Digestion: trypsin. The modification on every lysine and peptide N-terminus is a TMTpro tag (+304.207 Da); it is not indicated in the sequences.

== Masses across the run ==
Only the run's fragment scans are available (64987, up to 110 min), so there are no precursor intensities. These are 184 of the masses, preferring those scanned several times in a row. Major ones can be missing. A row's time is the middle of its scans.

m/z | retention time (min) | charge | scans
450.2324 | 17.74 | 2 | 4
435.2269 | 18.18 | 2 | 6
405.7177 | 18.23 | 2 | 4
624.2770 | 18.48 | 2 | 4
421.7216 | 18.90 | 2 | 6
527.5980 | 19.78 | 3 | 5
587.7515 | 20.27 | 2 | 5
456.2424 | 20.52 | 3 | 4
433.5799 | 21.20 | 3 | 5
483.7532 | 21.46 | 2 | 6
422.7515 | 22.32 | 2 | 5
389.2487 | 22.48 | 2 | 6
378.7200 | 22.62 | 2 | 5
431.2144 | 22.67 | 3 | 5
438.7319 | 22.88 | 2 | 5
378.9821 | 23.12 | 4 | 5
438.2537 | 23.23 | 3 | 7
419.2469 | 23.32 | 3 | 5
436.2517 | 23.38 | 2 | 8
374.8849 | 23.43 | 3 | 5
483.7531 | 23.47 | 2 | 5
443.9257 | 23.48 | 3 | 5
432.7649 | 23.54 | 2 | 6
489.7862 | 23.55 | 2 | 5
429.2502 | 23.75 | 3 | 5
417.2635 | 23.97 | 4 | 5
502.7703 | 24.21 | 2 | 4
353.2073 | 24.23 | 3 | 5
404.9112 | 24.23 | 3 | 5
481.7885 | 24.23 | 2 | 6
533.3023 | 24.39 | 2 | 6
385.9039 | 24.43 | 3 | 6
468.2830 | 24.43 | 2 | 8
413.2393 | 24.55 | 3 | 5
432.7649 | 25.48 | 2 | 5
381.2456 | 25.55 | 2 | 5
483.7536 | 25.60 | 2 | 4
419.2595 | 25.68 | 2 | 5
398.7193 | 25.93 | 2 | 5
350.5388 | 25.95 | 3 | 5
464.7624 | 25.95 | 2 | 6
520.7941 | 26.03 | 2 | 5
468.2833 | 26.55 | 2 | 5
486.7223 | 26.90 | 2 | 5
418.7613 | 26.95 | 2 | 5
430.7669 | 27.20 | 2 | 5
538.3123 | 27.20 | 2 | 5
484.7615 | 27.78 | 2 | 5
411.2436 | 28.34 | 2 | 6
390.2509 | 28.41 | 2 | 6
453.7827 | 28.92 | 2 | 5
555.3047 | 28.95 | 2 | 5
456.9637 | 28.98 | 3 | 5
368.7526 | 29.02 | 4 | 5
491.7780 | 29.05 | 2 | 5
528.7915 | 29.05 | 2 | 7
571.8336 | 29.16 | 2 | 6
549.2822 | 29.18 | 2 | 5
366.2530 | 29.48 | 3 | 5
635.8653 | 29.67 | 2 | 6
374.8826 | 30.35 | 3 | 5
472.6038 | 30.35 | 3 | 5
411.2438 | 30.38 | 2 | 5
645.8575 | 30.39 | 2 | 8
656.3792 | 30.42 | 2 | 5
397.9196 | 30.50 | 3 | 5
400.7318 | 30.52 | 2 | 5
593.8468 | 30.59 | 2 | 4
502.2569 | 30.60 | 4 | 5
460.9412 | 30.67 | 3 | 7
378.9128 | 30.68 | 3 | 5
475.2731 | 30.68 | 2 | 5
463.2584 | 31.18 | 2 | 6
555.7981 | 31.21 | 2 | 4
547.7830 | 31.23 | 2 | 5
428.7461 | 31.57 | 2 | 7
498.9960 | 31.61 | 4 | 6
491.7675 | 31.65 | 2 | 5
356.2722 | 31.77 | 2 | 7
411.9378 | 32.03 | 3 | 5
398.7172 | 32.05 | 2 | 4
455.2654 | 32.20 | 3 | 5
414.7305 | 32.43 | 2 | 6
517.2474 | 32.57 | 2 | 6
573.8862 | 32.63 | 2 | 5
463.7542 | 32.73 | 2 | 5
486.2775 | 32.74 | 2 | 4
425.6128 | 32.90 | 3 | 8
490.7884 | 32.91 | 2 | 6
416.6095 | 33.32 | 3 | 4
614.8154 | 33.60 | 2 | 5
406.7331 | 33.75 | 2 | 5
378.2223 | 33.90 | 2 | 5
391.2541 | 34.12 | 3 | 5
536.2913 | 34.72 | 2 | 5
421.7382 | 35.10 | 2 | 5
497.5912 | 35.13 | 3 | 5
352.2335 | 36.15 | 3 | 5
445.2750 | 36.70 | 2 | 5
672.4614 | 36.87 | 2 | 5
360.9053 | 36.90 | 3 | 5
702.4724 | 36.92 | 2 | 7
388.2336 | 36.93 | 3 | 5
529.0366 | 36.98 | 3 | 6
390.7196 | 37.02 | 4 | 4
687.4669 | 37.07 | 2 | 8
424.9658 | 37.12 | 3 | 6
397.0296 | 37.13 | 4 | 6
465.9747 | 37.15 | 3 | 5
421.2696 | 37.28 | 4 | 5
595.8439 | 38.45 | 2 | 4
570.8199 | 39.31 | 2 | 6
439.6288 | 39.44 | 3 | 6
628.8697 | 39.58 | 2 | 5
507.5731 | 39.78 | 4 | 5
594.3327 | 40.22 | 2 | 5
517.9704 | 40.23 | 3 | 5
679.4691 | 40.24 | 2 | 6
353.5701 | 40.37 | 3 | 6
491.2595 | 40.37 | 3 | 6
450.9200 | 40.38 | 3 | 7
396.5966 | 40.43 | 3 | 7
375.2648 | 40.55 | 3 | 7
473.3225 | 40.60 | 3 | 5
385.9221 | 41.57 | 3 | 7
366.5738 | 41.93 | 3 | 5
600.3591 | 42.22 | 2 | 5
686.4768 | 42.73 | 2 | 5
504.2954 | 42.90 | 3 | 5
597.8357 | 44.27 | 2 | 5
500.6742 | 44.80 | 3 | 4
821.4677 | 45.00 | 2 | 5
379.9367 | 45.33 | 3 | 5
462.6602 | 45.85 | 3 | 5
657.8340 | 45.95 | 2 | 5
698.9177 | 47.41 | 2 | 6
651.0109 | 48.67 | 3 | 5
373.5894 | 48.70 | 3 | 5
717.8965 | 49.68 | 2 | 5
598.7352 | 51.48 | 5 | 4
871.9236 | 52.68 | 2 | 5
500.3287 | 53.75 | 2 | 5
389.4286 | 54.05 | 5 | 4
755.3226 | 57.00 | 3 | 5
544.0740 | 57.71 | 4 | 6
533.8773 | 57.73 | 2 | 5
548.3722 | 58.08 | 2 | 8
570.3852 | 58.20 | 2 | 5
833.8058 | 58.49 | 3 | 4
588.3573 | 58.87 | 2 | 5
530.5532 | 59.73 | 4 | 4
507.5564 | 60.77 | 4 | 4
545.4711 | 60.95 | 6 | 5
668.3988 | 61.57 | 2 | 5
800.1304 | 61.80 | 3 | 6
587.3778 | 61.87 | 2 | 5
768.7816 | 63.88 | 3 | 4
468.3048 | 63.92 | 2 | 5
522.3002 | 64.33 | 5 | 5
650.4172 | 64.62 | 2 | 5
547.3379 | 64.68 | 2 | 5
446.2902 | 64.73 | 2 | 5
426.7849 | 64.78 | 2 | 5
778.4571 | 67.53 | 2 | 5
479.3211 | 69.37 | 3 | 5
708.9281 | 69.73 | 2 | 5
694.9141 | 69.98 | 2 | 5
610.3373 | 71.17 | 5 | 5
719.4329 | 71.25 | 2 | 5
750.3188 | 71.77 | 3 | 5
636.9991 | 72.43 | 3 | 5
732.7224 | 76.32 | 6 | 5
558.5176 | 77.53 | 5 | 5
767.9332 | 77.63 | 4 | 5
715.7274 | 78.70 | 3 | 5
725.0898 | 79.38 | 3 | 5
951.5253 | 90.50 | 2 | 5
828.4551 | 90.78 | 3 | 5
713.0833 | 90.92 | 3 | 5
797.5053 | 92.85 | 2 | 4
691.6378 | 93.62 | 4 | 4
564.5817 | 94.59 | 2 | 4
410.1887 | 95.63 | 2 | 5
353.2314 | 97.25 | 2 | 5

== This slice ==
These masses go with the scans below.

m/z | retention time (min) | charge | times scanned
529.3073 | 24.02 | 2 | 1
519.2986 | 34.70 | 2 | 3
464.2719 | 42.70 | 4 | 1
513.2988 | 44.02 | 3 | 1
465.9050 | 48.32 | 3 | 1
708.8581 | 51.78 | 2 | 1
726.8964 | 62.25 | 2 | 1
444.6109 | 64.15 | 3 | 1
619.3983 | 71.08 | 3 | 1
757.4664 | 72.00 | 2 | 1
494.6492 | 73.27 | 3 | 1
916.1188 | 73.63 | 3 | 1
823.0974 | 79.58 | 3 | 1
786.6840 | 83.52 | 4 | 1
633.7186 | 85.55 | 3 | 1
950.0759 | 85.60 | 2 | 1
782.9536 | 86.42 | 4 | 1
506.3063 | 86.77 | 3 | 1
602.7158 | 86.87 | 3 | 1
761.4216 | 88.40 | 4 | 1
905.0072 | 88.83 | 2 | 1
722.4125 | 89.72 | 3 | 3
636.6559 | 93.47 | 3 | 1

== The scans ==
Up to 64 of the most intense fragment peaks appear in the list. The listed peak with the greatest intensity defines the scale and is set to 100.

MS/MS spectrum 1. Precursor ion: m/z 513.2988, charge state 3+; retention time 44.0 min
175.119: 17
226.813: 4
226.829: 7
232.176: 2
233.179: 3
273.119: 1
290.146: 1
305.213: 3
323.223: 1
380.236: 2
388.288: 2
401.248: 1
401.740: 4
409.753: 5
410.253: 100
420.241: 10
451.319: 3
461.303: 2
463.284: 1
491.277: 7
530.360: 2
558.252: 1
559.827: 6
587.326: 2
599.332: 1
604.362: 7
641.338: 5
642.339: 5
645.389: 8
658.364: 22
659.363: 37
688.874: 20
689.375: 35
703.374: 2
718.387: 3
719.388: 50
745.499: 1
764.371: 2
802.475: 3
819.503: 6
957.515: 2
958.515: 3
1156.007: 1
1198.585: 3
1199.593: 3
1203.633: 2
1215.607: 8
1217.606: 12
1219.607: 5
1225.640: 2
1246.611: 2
Peak assignments: 175.119 y1, 273.119 y2-NH3, 290.146 y2, 305.213 intact tag, 401.248 y4-H2O++, 401.740 y4-NH3++, 410.253 y4++, 420.241 b1, 463.284 a2, 491.277 b2, 530.360 int(PK), 559.827 y7++, 604.362 b3, 645.389 int(DPK), 719.388 b4, 802.475 y4-NH3, 819.503 y4
Proposed sequence: DALDPKDR - 90%

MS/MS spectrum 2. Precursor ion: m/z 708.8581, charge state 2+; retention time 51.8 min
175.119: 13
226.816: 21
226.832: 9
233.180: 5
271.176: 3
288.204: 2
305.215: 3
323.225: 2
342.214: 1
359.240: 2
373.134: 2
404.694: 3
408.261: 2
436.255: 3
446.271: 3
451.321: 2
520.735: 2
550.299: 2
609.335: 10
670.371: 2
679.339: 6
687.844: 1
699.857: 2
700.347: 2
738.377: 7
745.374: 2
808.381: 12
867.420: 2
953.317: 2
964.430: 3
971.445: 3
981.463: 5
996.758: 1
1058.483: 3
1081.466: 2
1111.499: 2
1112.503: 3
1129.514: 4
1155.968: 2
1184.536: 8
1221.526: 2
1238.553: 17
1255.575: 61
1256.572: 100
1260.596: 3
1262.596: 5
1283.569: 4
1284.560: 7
Peak assignments: 175.119 y1, 271.176 y2-NH3, 288.204 y2, 305.215 intact tag, 342.214 y3-NH3, 359.240 y3, 373.134 int(NEQ[+0.9840]), 408.261 a1, 436.255 b1, 446.271 y4, 550.299 b2, 609.335 y5, 679.339 b3, 699.857 p-H2O++, 700.347 p-NH3++, 738.377 y6, 808.381 b4, 867.420 y7, 964.430 y8-NH3, 971.445 b5, 981.463 y8, 1058.483 b6, 1111.499 b7-H2O, 1112.503 b7-H2O iso1, 1129.514 b7
Proposed sequence: MNEQ[+0.9840]YSALR - 99%

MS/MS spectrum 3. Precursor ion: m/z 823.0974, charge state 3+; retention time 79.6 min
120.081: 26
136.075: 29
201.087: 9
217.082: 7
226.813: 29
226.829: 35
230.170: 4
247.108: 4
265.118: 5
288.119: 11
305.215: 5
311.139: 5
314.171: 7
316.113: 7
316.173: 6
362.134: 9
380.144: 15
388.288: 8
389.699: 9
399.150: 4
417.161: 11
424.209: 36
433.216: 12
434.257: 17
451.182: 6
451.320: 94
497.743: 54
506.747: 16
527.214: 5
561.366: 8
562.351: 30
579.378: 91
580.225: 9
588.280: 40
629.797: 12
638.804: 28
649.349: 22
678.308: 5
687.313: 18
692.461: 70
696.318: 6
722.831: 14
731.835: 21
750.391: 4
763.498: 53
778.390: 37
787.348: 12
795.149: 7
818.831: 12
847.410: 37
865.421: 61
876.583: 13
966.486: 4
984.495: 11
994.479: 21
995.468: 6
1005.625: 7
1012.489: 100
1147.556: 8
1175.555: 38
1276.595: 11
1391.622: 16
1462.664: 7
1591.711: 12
Peak assignments: 120.081 imm. F, 136.075 imm. Y, 201.087 int(AE), 217.082 int(ES), 247.108 int(YT-H2O), 265.118 int(YT), 288.119 int(TDA), 305.215 intact tag, 311.139 int(FY), 314.171 int(AEL), 316.113 int(DAE), 362.134 int(YTD-H2O), 380.144 int(YTD), 417.161 int(TDAE), 434.257 b1, 451.182 int(YTDA), 451.320 y1, 527.214 int(ESFY), 561.366 y2-H2O, 562.351 y2-NH3, 579.378 y2, 649.349 b3, 692.461 y3, 750.391 a4, 763.498 y4, 778.390 b4, 847.410 b5-H2O, 865.421 b5, 876.583 y5, 984.495 a6, 994.479 b6-H2O, 995.468 b6-NH3, 1005.625 y6, 1012.489 b6, 1147.556 a7, 1175.555 b7, 1276.595 b8, 1391.622 b9, 1462.664 b10, 1591.711 b11
Proposed sequence: ESQESFYTDAELALQK - 99%

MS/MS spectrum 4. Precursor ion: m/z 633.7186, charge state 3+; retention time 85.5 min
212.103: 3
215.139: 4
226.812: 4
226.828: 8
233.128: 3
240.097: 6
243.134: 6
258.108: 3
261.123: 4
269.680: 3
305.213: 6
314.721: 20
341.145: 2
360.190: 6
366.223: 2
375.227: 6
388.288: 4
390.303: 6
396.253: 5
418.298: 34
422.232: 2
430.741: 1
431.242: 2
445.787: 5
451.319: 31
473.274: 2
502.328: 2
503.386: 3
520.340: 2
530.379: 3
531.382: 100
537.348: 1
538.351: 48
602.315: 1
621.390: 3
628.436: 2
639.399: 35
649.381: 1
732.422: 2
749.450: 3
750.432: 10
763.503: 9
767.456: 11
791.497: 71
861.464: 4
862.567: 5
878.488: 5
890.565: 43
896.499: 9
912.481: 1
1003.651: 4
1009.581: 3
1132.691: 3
Peak assignments: 215.139 int(IE-CO), 233.128 int(PY-CO), 240.097 int(EQ-H2O), 243.134 int(IE), 258.108 int(EQ), 261.123 int(PY), 269.680 y2++, 305.213 intact tag, 360.190 int(PYV), 375.227 y4-H2O++, 390.303 a1, 418.298 b1, 451.319 y1, 473.274 int(IPYV), 503.386 a2, 520.340 y2-H2O, 531.382 b2, 538.351 y2, 602.315 int(PYVIE), 621.390 y3-H2O, 628.436 b3, 639.399 y3, 732.422 y10-H2O++, 749.450 y4-H2O, 750.432 y4-NH3, 763.503 a4, 767.456 y4, 791.497 b4, 862.567 a5, 878.488 y5-H2O, 890.565 b5, 896.499 y5, 1003.651 b6, 1009.581 y6, 1132.691 b7
Proposed sequence: LIPYVIEQTSK - 99%

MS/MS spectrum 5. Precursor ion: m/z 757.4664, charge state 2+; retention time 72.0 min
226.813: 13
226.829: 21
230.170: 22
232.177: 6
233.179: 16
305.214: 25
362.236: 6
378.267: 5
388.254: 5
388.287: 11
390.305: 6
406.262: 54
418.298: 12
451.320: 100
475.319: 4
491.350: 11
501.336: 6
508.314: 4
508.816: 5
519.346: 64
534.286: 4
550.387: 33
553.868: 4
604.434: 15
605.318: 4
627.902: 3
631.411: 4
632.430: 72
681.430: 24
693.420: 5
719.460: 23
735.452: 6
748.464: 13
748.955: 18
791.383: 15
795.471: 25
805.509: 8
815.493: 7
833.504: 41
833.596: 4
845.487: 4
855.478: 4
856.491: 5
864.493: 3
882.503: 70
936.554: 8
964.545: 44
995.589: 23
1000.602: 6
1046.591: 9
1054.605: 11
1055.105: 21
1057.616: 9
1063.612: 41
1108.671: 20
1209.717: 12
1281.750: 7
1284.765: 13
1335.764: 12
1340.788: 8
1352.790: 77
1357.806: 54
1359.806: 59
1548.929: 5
Peak assignments: 305.214 intact tag, 378.267 a1, 406.262 b1, 451.320 y1, 491.350 a2, 501.336 b2-H2O, 519.346 b2, 550.387 y2, 604.434 a3, 632.430 b3, 681.430 y3, 719.460 b4, 748.464 p-H2O++, 748.955 p-NH3++, 795.471 y4, 805.509 a5, 815.493 b5-H2O, 833.504 b5, 864.493 y5-H2O, 882.503 y5, 936.554 a6, 964.545 b6, 995.589 y6, 1046.591 b7-NH3, 1063.612 b7, 1108.671 y7
Proposed sequence: TLISNMVK - 99%

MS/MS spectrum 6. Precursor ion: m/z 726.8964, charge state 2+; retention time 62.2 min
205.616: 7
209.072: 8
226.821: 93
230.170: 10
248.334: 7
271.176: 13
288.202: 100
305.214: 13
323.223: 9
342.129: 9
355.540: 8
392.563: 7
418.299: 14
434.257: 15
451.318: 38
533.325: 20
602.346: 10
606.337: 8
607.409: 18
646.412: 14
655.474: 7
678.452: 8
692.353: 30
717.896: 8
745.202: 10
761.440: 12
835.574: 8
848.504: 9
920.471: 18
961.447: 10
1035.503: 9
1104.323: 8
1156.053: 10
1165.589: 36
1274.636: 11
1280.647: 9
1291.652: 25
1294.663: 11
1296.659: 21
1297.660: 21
Peak assignments: 271.176 y2-NH3, 288.202 y2, 305.214 intact tag, 418.299 b1, 533.325 b2, 646.412 b3, 692.353 y6, 717.896 p-H2O++, 761.440 b4, 920.471 y8, 1035.503 y9, 1165.589 b8
Proposed sequence: LDLDTSTDIR - 75%; or LDIDTSTDIR - 20%
The sequence fits with Ile and with Leu.

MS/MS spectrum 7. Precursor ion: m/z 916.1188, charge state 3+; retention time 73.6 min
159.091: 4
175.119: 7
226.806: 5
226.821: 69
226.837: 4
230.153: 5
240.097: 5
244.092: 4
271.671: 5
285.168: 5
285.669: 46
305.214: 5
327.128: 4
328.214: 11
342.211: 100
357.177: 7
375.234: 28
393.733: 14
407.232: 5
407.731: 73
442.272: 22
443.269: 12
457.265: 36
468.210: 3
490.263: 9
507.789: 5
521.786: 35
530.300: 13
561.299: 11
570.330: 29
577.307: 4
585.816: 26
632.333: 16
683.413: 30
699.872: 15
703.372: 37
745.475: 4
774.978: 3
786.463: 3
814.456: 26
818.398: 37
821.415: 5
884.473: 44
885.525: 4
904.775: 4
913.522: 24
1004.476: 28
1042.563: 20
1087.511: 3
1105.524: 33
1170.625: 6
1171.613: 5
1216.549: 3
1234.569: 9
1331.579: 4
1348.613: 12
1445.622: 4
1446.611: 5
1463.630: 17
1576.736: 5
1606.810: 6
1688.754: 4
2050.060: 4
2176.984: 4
Peak assignments: 159.091 imm. W, 175.119 y1, 244.092 int(NE), 285.669 b2++, 305.214 intact tag, 342.211 b3++, 357.177 int(VEQ), 375.234 y3, 407.731 b4++, 442.272 b1, 457.265 b5++, 490.263 y4, 521.786 b6++, 561.299 y5, 570.330 b2, 577.307 b7-NH3++, 585.816 b7++, 632.333 y6, 683.413 b3, 699.872 b9++, 703.372 y7, 786.463 a4, 814.456 b4, 818.398 y8, 821.415 b11++, 885.525 a5, 913.522 b5, 1004.476 y9, 1042.563 b6, 1087.511 y10-H2O, 1105.524 y10, 1170.625 b7, 1216.549 y11-H2O, 1234.569 y11, 1331.579 y12-NH3, 1348.613 y12, 1445.622 y13-H2O, 1446.611 y13-NH3, 1463.630 y13
Proposed sequence: HQLMVEQLDNETWDAAADTVR - 99%

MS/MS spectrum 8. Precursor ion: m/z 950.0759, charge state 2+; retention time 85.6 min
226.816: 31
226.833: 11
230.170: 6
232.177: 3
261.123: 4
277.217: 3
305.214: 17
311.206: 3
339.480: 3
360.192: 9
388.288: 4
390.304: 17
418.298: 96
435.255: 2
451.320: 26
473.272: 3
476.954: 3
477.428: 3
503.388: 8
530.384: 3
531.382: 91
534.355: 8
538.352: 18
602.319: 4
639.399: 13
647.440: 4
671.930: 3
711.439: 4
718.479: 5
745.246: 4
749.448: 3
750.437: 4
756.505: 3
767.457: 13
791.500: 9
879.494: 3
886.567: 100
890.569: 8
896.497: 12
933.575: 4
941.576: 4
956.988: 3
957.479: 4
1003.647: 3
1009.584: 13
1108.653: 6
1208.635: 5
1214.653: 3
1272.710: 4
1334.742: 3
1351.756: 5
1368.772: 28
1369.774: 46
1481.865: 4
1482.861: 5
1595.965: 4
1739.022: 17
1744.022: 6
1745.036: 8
The same neutral mass as scan 4, in a different charge state and at about the same time. The peaks in common include that scan's b5, b6, y1, y2, y3, y4, y5 and y6.
Peak assignments: 261.123 int(PY), 305.214 intact tag, 360.192 int(PYV), 390.304 a1, 418.298 b1, 451.320 y1, 473.272 int(IPYV), 503.388 a2, 531.382 b2, 538.352 y2, 602.319 int(PYVIE), 639.399 y3, 749.448 y4-H2O, 750.437 y4-NH3, 767.457 y4, 791.500 b4, 890.569 b5, 896.497 y5, 1003.647 b6, 1009.584 y6, 1108.653 y7, 1368.772 y9, 1369.774 y9 iso1, 1481.865 y10, 1482.861 y10 iso1
Proposed sequence: LIPYVIEQTSK - 99%

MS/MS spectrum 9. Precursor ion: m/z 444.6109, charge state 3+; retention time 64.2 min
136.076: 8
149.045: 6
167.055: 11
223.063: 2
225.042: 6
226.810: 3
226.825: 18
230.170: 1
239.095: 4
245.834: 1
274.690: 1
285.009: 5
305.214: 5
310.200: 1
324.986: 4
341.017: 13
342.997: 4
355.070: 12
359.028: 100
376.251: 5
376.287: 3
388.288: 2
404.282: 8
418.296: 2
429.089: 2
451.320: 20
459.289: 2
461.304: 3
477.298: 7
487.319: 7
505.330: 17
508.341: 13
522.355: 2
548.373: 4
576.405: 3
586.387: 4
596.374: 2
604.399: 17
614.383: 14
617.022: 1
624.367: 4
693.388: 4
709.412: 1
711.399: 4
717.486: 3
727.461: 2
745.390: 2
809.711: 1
Peak assignments: 305.214 intact tag, 376.251 b1, 451.320 y1, 459.289 b2-H2O, 477.298 b2, 508.341 y2, 596.374 a3, 604.399 y3-NH3, 624.367 b3, 693.388 b4-H2O, 711.399 b4
Proposed sequence: ATFSLGK - 99%

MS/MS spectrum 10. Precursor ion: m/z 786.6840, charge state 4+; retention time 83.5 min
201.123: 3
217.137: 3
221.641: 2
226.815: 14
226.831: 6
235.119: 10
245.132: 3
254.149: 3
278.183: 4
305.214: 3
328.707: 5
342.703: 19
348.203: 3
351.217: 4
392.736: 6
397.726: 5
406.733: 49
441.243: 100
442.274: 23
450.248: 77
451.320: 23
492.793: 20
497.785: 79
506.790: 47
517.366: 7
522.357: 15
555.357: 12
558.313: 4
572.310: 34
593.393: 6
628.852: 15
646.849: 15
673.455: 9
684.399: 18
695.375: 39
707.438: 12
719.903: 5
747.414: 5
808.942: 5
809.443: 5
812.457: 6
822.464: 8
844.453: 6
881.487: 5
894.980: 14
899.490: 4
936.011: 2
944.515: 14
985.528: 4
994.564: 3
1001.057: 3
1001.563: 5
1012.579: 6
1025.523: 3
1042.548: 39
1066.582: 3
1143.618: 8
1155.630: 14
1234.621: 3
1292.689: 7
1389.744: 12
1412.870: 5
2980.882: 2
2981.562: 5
Peak assignments: 201.123 int(SL), 217.137 int(LM-CO), 221.641 b1++, 235.119 int(PH), 245.132 int(LM), 278.183 b2++, 305.214 intact tag, 342.703 b3++, 348.203 int(PHI), 397.726 b4-H2O++, 406.733 b4++, 441.243 b5-H2O++, 442.274 b1, 450.248 b5++, 451.320 y1, 497.785 b6-H2O++, 506.790 b6++, 522.357 y2, 555.357 b2, 572.310 b7++, 593.393 y3, 628.852 b8++, 646.849 y9++, 684.399 b3, 695.375 y10++, 707.438 y4, 719.903 b10-H2O++, 808.942 y12++, 809.443 y12++ iso1, 812.457 b4, 822.464 y5, 844.453 y13++, 881.487 b5-H2O, 894.980 y14++, 899.490 b5, 936.011 y15-NH3++, 944.515 y15++, 985.528 y6, 994.564 b6-H2O, 1001.057 y16++, 1001.563 y16++ iso1, 1012.579 b6, 1025.523 y7-NH3, 1042.548 y7, 1066.582 y17++, 1143.618 b7, 1155.630 y8, 1292.689 y9, 1389.744 y10
Proposed sequence: HLEQSLMLVTALNPHIGYDNAAK - 99%

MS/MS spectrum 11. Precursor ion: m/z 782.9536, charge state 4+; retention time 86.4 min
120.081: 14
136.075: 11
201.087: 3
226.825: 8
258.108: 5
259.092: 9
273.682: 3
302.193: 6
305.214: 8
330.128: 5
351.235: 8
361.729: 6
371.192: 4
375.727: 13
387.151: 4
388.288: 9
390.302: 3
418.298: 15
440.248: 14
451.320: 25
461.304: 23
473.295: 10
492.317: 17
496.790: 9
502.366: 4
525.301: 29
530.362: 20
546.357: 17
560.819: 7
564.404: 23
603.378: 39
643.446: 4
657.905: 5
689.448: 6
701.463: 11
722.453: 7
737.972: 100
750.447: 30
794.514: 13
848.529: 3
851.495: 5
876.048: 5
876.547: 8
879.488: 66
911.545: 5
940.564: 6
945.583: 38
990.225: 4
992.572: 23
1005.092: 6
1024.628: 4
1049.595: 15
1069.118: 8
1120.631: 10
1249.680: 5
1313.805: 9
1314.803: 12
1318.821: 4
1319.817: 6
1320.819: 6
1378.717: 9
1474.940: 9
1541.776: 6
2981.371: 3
Peak assignments: 120.081 imm. F, 136.075 imm. Y, 201.087 int(AE), 258.108 int(GAE), 259.092 int(EE), 305.214 intact tag, 330.128 int(AEE), 351.235 y3++, 371.192 int(ELGA), 387.151 int(GAEE), 390.302 a1, 418.298 b1, 451.320 y1, 473.295 y5++, 492.317 y7+++, 502.366 int(PK-CO), 530.362 int(PK), 546.357 b2, 564.404 y2, 603.378 b3, 643.446 int(IPK), 689.448 y6++, 701.463 y3, 722.453 a4, 737.972 y7++, 750.447 b4, 794.514 y8++, 848.529 y4, 851.495 a5, 876.048 y9++, 876.547 y9++ iso1, 879.488 b5, 911.545 int(PKPFH), 940.564 y10++, 945.583 y5, 992.572 b6, 1005.092 y11++, 1024.628 int(PKPFHL), 1049.595 b7, 1069.118 y13++, 1120.631 b8, 1249.680 b9, 1378.717 b10, 1474.940 y7, 1541.776 b11
Proposed sequence: LQGFELGAEEYIPKPFHLK - 99%

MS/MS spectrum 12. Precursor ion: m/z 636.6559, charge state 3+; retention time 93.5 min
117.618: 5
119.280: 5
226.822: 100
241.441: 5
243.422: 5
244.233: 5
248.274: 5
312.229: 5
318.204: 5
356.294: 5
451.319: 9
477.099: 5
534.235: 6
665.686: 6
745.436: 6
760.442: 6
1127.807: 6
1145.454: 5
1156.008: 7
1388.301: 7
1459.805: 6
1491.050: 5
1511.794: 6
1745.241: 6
Peak assignments: no ion series assigned
Proposed sequence: no confident match

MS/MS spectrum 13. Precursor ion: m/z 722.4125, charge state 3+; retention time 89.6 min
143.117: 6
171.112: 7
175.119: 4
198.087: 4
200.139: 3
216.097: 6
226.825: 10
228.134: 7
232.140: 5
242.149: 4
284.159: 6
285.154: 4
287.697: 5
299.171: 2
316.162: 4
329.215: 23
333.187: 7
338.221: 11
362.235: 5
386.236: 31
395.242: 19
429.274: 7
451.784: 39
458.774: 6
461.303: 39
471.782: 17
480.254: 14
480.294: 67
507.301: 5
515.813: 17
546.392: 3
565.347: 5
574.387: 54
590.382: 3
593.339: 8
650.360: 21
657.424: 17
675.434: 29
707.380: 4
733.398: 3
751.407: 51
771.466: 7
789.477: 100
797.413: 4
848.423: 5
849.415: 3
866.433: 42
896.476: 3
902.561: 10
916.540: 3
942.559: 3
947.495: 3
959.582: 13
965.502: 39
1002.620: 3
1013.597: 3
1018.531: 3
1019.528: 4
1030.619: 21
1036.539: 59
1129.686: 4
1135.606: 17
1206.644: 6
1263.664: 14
Peak assignments: 143.117 int(LG-CO), 171.112 int(LG), 175.119 y1, 198.087 int(TN-H2O), 200.139 int(NL-CO), 216.097 int(TN), 228.134 int(NL), 232.140 y2, 242.149 int(LGA), 285.154 int(NLG), 299.171 int(GAVA), 316.162 y3-NH3, 333.187 y3, 362.235 b1, 461.303 b2, 480.254 y4, 546.392 a3, 574.387 b3, 593.339 y5, 650.360 y6, 657.424 b4-H2O, 675.434 b4, 733.398 y7-H2O, 751.407 y7, 771.466 b5-H2O, 789.477 b5, 848.423 y8-H2O, 849.415 y8-NH3, 866.433 y8, 902.561 b6, 942.559 b7-NH3, 947.495 y9-H2O, 959.582 b7, 965.502 y9, 1002.620 a8, 1013.597 b8-NH3, 1018.531 y10-H2O, 1019.528 y10-H2O iso1, 1030.619 b8, 1036.539 y10, 1129.686 b9, 1135.606 y11, 1206.644 y12, 1263.664 y13
Proposed sequence: GVLTNLGAVAVDTGIFTGR - 99%

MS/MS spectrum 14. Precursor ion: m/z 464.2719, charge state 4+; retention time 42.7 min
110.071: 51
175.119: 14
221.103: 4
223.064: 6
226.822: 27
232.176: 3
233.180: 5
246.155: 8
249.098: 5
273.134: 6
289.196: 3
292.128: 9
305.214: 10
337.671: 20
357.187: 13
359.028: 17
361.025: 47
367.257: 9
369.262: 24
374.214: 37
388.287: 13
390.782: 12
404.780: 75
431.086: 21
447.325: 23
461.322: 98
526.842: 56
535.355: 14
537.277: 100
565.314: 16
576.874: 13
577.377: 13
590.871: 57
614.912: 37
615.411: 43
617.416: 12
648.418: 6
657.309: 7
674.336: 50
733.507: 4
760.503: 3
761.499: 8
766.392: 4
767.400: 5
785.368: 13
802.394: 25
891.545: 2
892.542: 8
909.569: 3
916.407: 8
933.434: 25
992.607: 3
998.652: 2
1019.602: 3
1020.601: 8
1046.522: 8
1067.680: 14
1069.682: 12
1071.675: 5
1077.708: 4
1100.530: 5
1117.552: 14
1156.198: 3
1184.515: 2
Peak assignments: 110.071 imm. H, 175.119 y1, 246.155 y2, 292.128 int(YQ), 305.214 intact tag, 337.671 y5++, 357.187 y3-NH3, 369.262 b1++, 374.214 y3, 404.780 b2++, 461.322 b3++, 526.842 b4++, 537.277 y4, 590.871 b5++, 657.309 y5-NH3, 674.336 y5, 785.368 y6-NH3, 802.394 y6, 916.407 y7-NH3, 933.434 y7, 1046.522 y8, 1100.530 y9-NH3, 1117.552 y9
Proposed sequence: KAIMQHYQAR - 99%

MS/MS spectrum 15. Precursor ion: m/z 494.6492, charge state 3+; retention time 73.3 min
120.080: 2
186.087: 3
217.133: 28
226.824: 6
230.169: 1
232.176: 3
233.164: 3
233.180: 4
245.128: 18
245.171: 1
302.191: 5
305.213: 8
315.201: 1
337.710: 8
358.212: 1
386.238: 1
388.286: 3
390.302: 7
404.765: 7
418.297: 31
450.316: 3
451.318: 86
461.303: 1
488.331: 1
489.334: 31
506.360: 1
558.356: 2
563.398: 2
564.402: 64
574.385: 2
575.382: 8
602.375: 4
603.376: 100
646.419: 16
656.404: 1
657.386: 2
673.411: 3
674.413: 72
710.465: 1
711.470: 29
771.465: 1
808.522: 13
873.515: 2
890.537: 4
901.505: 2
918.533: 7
Peak assignments: 120.080 imm. F, 186.087 int(AN), 217.133 int(PF-CO), 245.128 int(PF), 305.213 intact tag, 358.212 int(PFI), 390.302 a1, 404.765 y4++, 418.297 b1, 451.318 y1, 489.334 b2, 564.402 y2, 575.382 a3, 603.376 b3, 646.419 a4, 656.404 b4-H2O, 657.386 b4-NH3, 674.413 b4, 711.470 y3, 771.465 b5, 808.522 y4, 890.537 a6, 901.505 b6-NH3, 918.533 b6
Proposed sequence: LANAPFIK - 99%

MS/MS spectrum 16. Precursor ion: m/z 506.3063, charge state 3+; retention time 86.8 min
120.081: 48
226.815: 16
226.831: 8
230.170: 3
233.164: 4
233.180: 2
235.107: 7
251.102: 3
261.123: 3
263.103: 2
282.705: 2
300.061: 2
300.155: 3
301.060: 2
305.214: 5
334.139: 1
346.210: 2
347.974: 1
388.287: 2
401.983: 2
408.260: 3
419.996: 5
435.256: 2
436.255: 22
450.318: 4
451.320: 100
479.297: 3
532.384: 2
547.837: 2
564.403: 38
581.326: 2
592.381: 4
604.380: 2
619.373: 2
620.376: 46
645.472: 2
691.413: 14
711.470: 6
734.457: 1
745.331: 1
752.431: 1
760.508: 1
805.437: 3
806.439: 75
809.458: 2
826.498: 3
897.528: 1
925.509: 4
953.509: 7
Peak assignments: 120.081 imm. F, 235.107 int(DF-CO), 263.103 int(DF), 282.705 y2++, 300.155 int(IAD), 305.214 intact tag, 334.139 int(ADF), 408.260 a1, 436.255 b1, 451.320 y1, 479.297 a2, 564.403 y2, 592.381 a3, 620.376 b3, 691.413 b4, 711.470 y3, 806.439 b5, 826.498 y4, 897.528 y5, 925.509 a6, 953.509 b6
Proposed sequence: MAIADFLK - 99%

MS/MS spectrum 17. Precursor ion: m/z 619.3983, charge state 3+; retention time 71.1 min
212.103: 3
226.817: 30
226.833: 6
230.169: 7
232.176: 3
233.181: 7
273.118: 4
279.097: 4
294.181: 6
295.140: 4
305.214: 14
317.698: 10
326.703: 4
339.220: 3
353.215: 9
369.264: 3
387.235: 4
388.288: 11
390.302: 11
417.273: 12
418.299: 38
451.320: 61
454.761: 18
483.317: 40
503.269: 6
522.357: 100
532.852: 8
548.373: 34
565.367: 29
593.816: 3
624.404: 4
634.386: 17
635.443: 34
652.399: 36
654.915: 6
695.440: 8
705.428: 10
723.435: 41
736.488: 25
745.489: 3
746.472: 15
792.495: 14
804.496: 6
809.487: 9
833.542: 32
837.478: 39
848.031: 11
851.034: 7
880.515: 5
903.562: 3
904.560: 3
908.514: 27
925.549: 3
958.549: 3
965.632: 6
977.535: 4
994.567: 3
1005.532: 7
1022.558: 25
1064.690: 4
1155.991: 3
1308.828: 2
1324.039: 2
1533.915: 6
Peak assignments: 305.214 intact tag, 369.264 b1++, 451.320 y1, 483.317 b3++, 532.852 b4++, 548.373 y2, 654.915 b6++, 695.440 y3, 792.495 y4, 965.632 b3, 1064.690 b4, 1308.828 b6
Proposed sequence: KIDVPFPK - 99%
Probably mixed in: IFSANANPTLAK (3+), giving 522.357 y2, 565.367 b2, 635.443 y3, 652.399 b3, 723.435 b4, 736.488 y4, 833.542 y5, 837.478 b5, 908.514 b6, 1022.558 b7

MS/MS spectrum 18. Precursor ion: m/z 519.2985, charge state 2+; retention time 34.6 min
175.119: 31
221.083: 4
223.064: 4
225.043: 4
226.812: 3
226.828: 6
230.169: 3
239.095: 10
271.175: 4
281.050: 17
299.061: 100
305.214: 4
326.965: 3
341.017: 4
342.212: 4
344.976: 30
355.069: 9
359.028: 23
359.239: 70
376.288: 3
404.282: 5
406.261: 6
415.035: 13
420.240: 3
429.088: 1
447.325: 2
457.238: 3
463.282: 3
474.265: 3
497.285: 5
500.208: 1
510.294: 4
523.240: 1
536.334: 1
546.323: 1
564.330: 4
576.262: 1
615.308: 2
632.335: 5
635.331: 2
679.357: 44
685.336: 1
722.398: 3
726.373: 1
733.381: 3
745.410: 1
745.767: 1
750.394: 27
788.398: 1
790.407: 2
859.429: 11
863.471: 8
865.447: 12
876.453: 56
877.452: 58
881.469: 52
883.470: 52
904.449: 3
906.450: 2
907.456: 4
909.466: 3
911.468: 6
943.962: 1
Peak assignments: 175.119 y1, 271.175 y2-NH3, 305.214 intact tag, 342.212 y3-NH3, 359.239 y3, 406.261 b1, 457.238 y4-NH3, 463.282 b2, 474.265 y4, 510.294 p-H2O++, 536.334 a3, 546.323 b3-H2O, 564.330 b3, 615.308 y6-NH3, 632.335 y6, 679.357 b4, 722.398 a5, 750.394 b5, 863.471 b6
Proposed sequence: TGTDALR - 98%

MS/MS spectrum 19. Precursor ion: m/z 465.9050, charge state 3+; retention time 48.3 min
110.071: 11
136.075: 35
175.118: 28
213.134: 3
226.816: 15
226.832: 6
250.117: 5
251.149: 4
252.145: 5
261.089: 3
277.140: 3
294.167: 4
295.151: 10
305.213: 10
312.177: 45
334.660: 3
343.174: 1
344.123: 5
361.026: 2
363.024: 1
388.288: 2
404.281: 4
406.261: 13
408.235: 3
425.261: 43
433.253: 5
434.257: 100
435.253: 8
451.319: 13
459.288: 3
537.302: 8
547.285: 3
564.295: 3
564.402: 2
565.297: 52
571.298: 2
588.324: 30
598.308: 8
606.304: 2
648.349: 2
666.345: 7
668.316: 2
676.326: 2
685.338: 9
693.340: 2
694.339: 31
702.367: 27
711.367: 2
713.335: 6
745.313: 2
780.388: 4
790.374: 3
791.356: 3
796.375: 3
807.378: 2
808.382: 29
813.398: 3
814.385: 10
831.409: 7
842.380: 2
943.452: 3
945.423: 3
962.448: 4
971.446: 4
Peak assignments: 110.071 imm. H, 136.075 imm. Y, 175.118 y1, 213.134 y3++, 251.149 int(LH), 261.089 int(ME), 294.167 y2-H2O, 295.151 y2-NH3, 305.213 intact tag, 312.177 y2, 343.174 y5-NH3++, 406.261 a1, 408.235 y3-NH3, 425.261 y3, 434.257 b1, 537.302 a2, 547.285 b2-H2O, 565.297 b2, 571.298 y4-NH3, 588.324 y4, 666.345 a3, 676.326 b3-H2O, 685.338 y5-NH3, 694.339 b3, 702.367 y5, 780.388 a4, 790.374 b4-H2O, 791.356 b4-NH3, 808.382 b4, 813.398 y6-H2O, 814.385 y6-NH3, 831.409 y6, 943.452 a5, 945.423 y7-NH3, 962.448 y7, 971.446 b5
Proposed sequence: EMENYLHR - 99%

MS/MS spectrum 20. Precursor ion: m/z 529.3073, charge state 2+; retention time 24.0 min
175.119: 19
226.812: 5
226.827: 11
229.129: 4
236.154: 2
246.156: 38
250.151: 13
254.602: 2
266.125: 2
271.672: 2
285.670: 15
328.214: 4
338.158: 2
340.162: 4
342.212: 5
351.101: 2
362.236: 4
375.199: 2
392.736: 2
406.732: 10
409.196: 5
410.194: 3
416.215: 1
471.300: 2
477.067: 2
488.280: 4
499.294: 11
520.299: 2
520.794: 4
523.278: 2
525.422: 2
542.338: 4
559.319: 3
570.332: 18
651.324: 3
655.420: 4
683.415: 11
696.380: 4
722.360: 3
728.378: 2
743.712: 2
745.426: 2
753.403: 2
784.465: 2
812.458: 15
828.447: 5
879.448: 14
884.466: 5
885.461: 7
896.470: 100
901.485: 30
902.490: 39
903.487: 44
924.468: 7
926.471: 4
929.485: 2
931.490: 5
Peak assignments: 175.119 y1, 229.129 y2-NH3, 246.156 y2, 342.212 b4++, 362.236 b1, 375.199 y3, 406.732 b5++, 471.300 a2, 488.280 y4, 499.294 b2, 520.299 p-H2O++, 520.794 p-NH3++, 542.338 a3, 559.319 y5, 570.332 b3, 655.420 a4, 683.415 b4, 696.380 y6, 784.465 a5, 812.458 b5
Proposed sequence: GHAIEAR - 99%

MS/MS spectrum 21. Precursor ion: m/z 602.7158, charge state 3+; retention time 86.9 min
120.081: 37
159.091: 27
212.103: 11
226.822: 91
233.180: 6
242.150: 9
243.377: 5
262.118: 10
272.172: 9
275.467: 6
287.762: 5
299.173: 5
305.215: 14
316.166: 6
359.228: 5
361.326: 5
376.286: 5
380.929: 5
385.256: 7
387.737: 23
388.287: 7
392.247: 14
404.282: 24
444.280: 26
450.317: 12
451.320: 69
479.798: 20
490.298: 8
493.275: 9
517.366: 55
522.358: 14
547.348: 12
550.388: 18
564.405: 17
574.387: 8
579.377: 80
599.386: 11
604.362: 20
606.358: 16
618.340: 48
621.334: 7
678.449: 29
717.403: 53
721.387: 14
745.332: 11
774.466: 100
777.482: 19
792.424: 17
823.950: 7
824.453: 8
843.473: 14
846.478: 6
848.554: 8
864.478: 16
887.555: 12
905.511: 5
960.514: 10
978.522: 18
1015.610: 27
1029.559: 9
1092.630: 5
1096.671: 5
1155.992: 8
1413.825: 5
Peak assignments: 242.150 int(GIA), 299.173 int(GIAG), 305.215 intact tag, 451.320 y1, 522.358 y2, 579.377 y3, 604.362 b3, 678.449 y4, 774.466 b5, 848.554 y6, 887.555 b6, 1015.610 b8
Proposed sequence: GEILGIAGLVGAK - 99%

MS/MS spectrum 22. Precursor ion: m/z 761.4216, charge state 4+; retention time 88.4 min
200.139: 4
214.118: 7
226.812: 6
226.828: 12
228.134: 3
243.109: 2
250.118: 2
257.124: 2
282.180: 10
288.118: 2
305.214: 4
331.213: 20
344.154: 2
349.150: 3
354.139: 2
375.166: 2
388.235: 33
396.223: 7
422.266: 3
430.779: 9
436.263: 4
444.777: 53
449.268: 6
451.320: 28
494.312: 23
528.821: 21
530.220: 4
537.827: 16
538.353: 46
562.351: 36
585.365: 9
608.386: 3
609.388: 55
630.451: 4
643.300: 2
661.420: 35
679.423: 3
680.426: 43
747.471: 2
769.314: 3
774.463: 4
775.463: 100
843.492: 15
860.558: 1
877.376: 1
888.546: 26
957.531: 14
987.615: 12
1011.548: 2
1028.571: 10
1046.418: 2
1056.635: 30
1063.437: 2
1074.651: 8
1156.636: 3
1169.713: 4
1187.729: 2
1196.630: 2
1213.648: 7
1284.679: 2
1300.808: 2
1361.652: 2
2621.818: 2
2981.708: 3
Peak assignments: 200.139 int(NI-CO), 214.118 int(VN), 228.134 int(NI), 243.109 int(GNA), 257.124 int(AGQ), 288.118 int(GET), 305.214 intact tag, 344.154 int(TGNA), 349.150 int(ANY), 449.268 b2, 451.320 y1, 538.353 y2, 562.351 b3, 609.388 y3, 661.420 b4, 680.426 y4, 747.471 a5, 775.463 b5, 843.492 y5, 888.546 b6, 957.531 y6, 987.615 b7, 1011.548 y7-NH3, 1028.571 y7, 1056.635 b8-H2O, 1074.651 b8, 1156.636 y8, 1169.713 b9-H2O, 1187.729 b9, 1196.630 y9-NH3, 1213.648 y9, 1284.679 y10, 1300.808 b10
Proposed sequence: GSIVNIVSIIGETGNAGQANYAASK - 99%

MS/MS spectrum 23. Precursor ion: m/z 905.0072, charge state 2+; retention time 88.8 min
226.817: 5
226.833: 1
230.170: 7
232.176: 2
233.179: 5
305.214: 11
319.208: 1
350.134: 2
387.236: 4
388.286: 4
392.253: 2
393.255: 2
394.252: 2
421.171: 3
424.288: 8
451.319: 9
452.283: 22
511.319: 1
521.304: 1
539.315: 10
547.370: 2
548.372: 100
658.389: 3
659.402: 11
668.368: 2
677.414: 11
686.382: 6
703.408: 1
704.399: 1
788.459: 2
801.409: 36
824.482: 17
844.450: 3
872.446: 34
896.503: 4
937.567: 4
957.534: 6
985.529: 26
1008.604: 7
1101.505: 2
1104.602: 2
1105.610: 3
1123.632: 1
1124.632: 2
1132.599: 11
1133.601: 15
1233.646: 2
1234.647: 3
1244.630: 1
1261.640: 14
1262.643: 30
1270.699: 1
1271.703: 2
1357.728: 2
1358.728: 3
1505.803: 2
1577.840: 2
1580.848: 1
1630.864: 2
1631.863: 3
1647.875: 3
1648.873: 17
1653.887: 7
Peak assignments: 305.214 intact tag, 350.134 int(SFD), 421.171 int(SFDA), 424.288 a1, 451.319 y1, 452.283 b1, 511.319 a2, 521.304 b2-H2O, 539.315 b2, 548.372 y2, 658.389 a3, 659.402 y3-H2O, 668.368 b3-H2O, 677.414 y3, 686.382 b3, 801.409 b4, 824.482 y4, 844.450 a5, 872.446 b5, 937.567 y5, 957.534 a6, 985.529 b6, 1008.604 y6, 1104.602 a7, 1105.610 y7-H2O, 1123.632 y7, 1132.599 b7, 1133.601 b7 iso1, 1233.646 a8, 1261.640 b8, 1270.699 y8, 1271.703 y8 iso1, 1357.728 y9
Proposed sequence: FSFDAIFEPK - 99%

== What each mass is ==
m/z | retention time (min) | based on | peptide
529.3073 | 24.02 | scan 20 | GHAIEAR
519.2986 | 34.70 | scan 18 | TGTDALR
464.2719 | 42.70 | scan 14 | KAIMQHYQAR
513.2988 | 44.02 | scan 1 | DALDPKDR
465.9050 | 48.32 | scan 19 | EMENYLHR
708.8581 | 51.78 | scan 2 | MNEQ[+0.9840]YSALR
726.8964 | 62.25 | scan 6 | LDLDTSTDIR (I or L uncertain)
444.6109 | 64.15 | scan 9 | ATFSLGK
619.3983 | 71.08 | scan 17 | KIDVPFPK
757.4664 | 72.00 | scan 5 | TLISNMVK
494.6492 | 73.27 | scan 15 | LANAPFIK
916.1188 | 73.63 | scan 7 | HQLMVEQLDNETWDAAADTVR
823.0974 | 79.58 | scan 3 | ESQESFYTDAELALQK
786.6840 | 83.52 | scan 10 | HLEQSLMLVTALNPHIGYDNAAK
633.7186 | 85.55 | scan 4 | LIPYVIEQTSK
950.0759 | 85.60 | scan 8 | LIPYVIEQTSK
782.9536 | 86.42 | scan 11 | LQGFELGAEEYIPKPFHLK
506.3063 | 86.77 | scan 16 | MAIADFLK
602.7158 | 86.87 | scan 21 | GEILGIAGLVGAK
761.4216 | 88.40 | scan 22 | GSIVNIVSIIGETGNAGQANYAASK
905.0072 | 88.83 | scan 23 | FSFDAIFEPK
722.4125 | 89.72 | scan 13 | GVLTNLGAVAVDTGIFTGR
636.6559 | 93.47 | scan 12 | unknown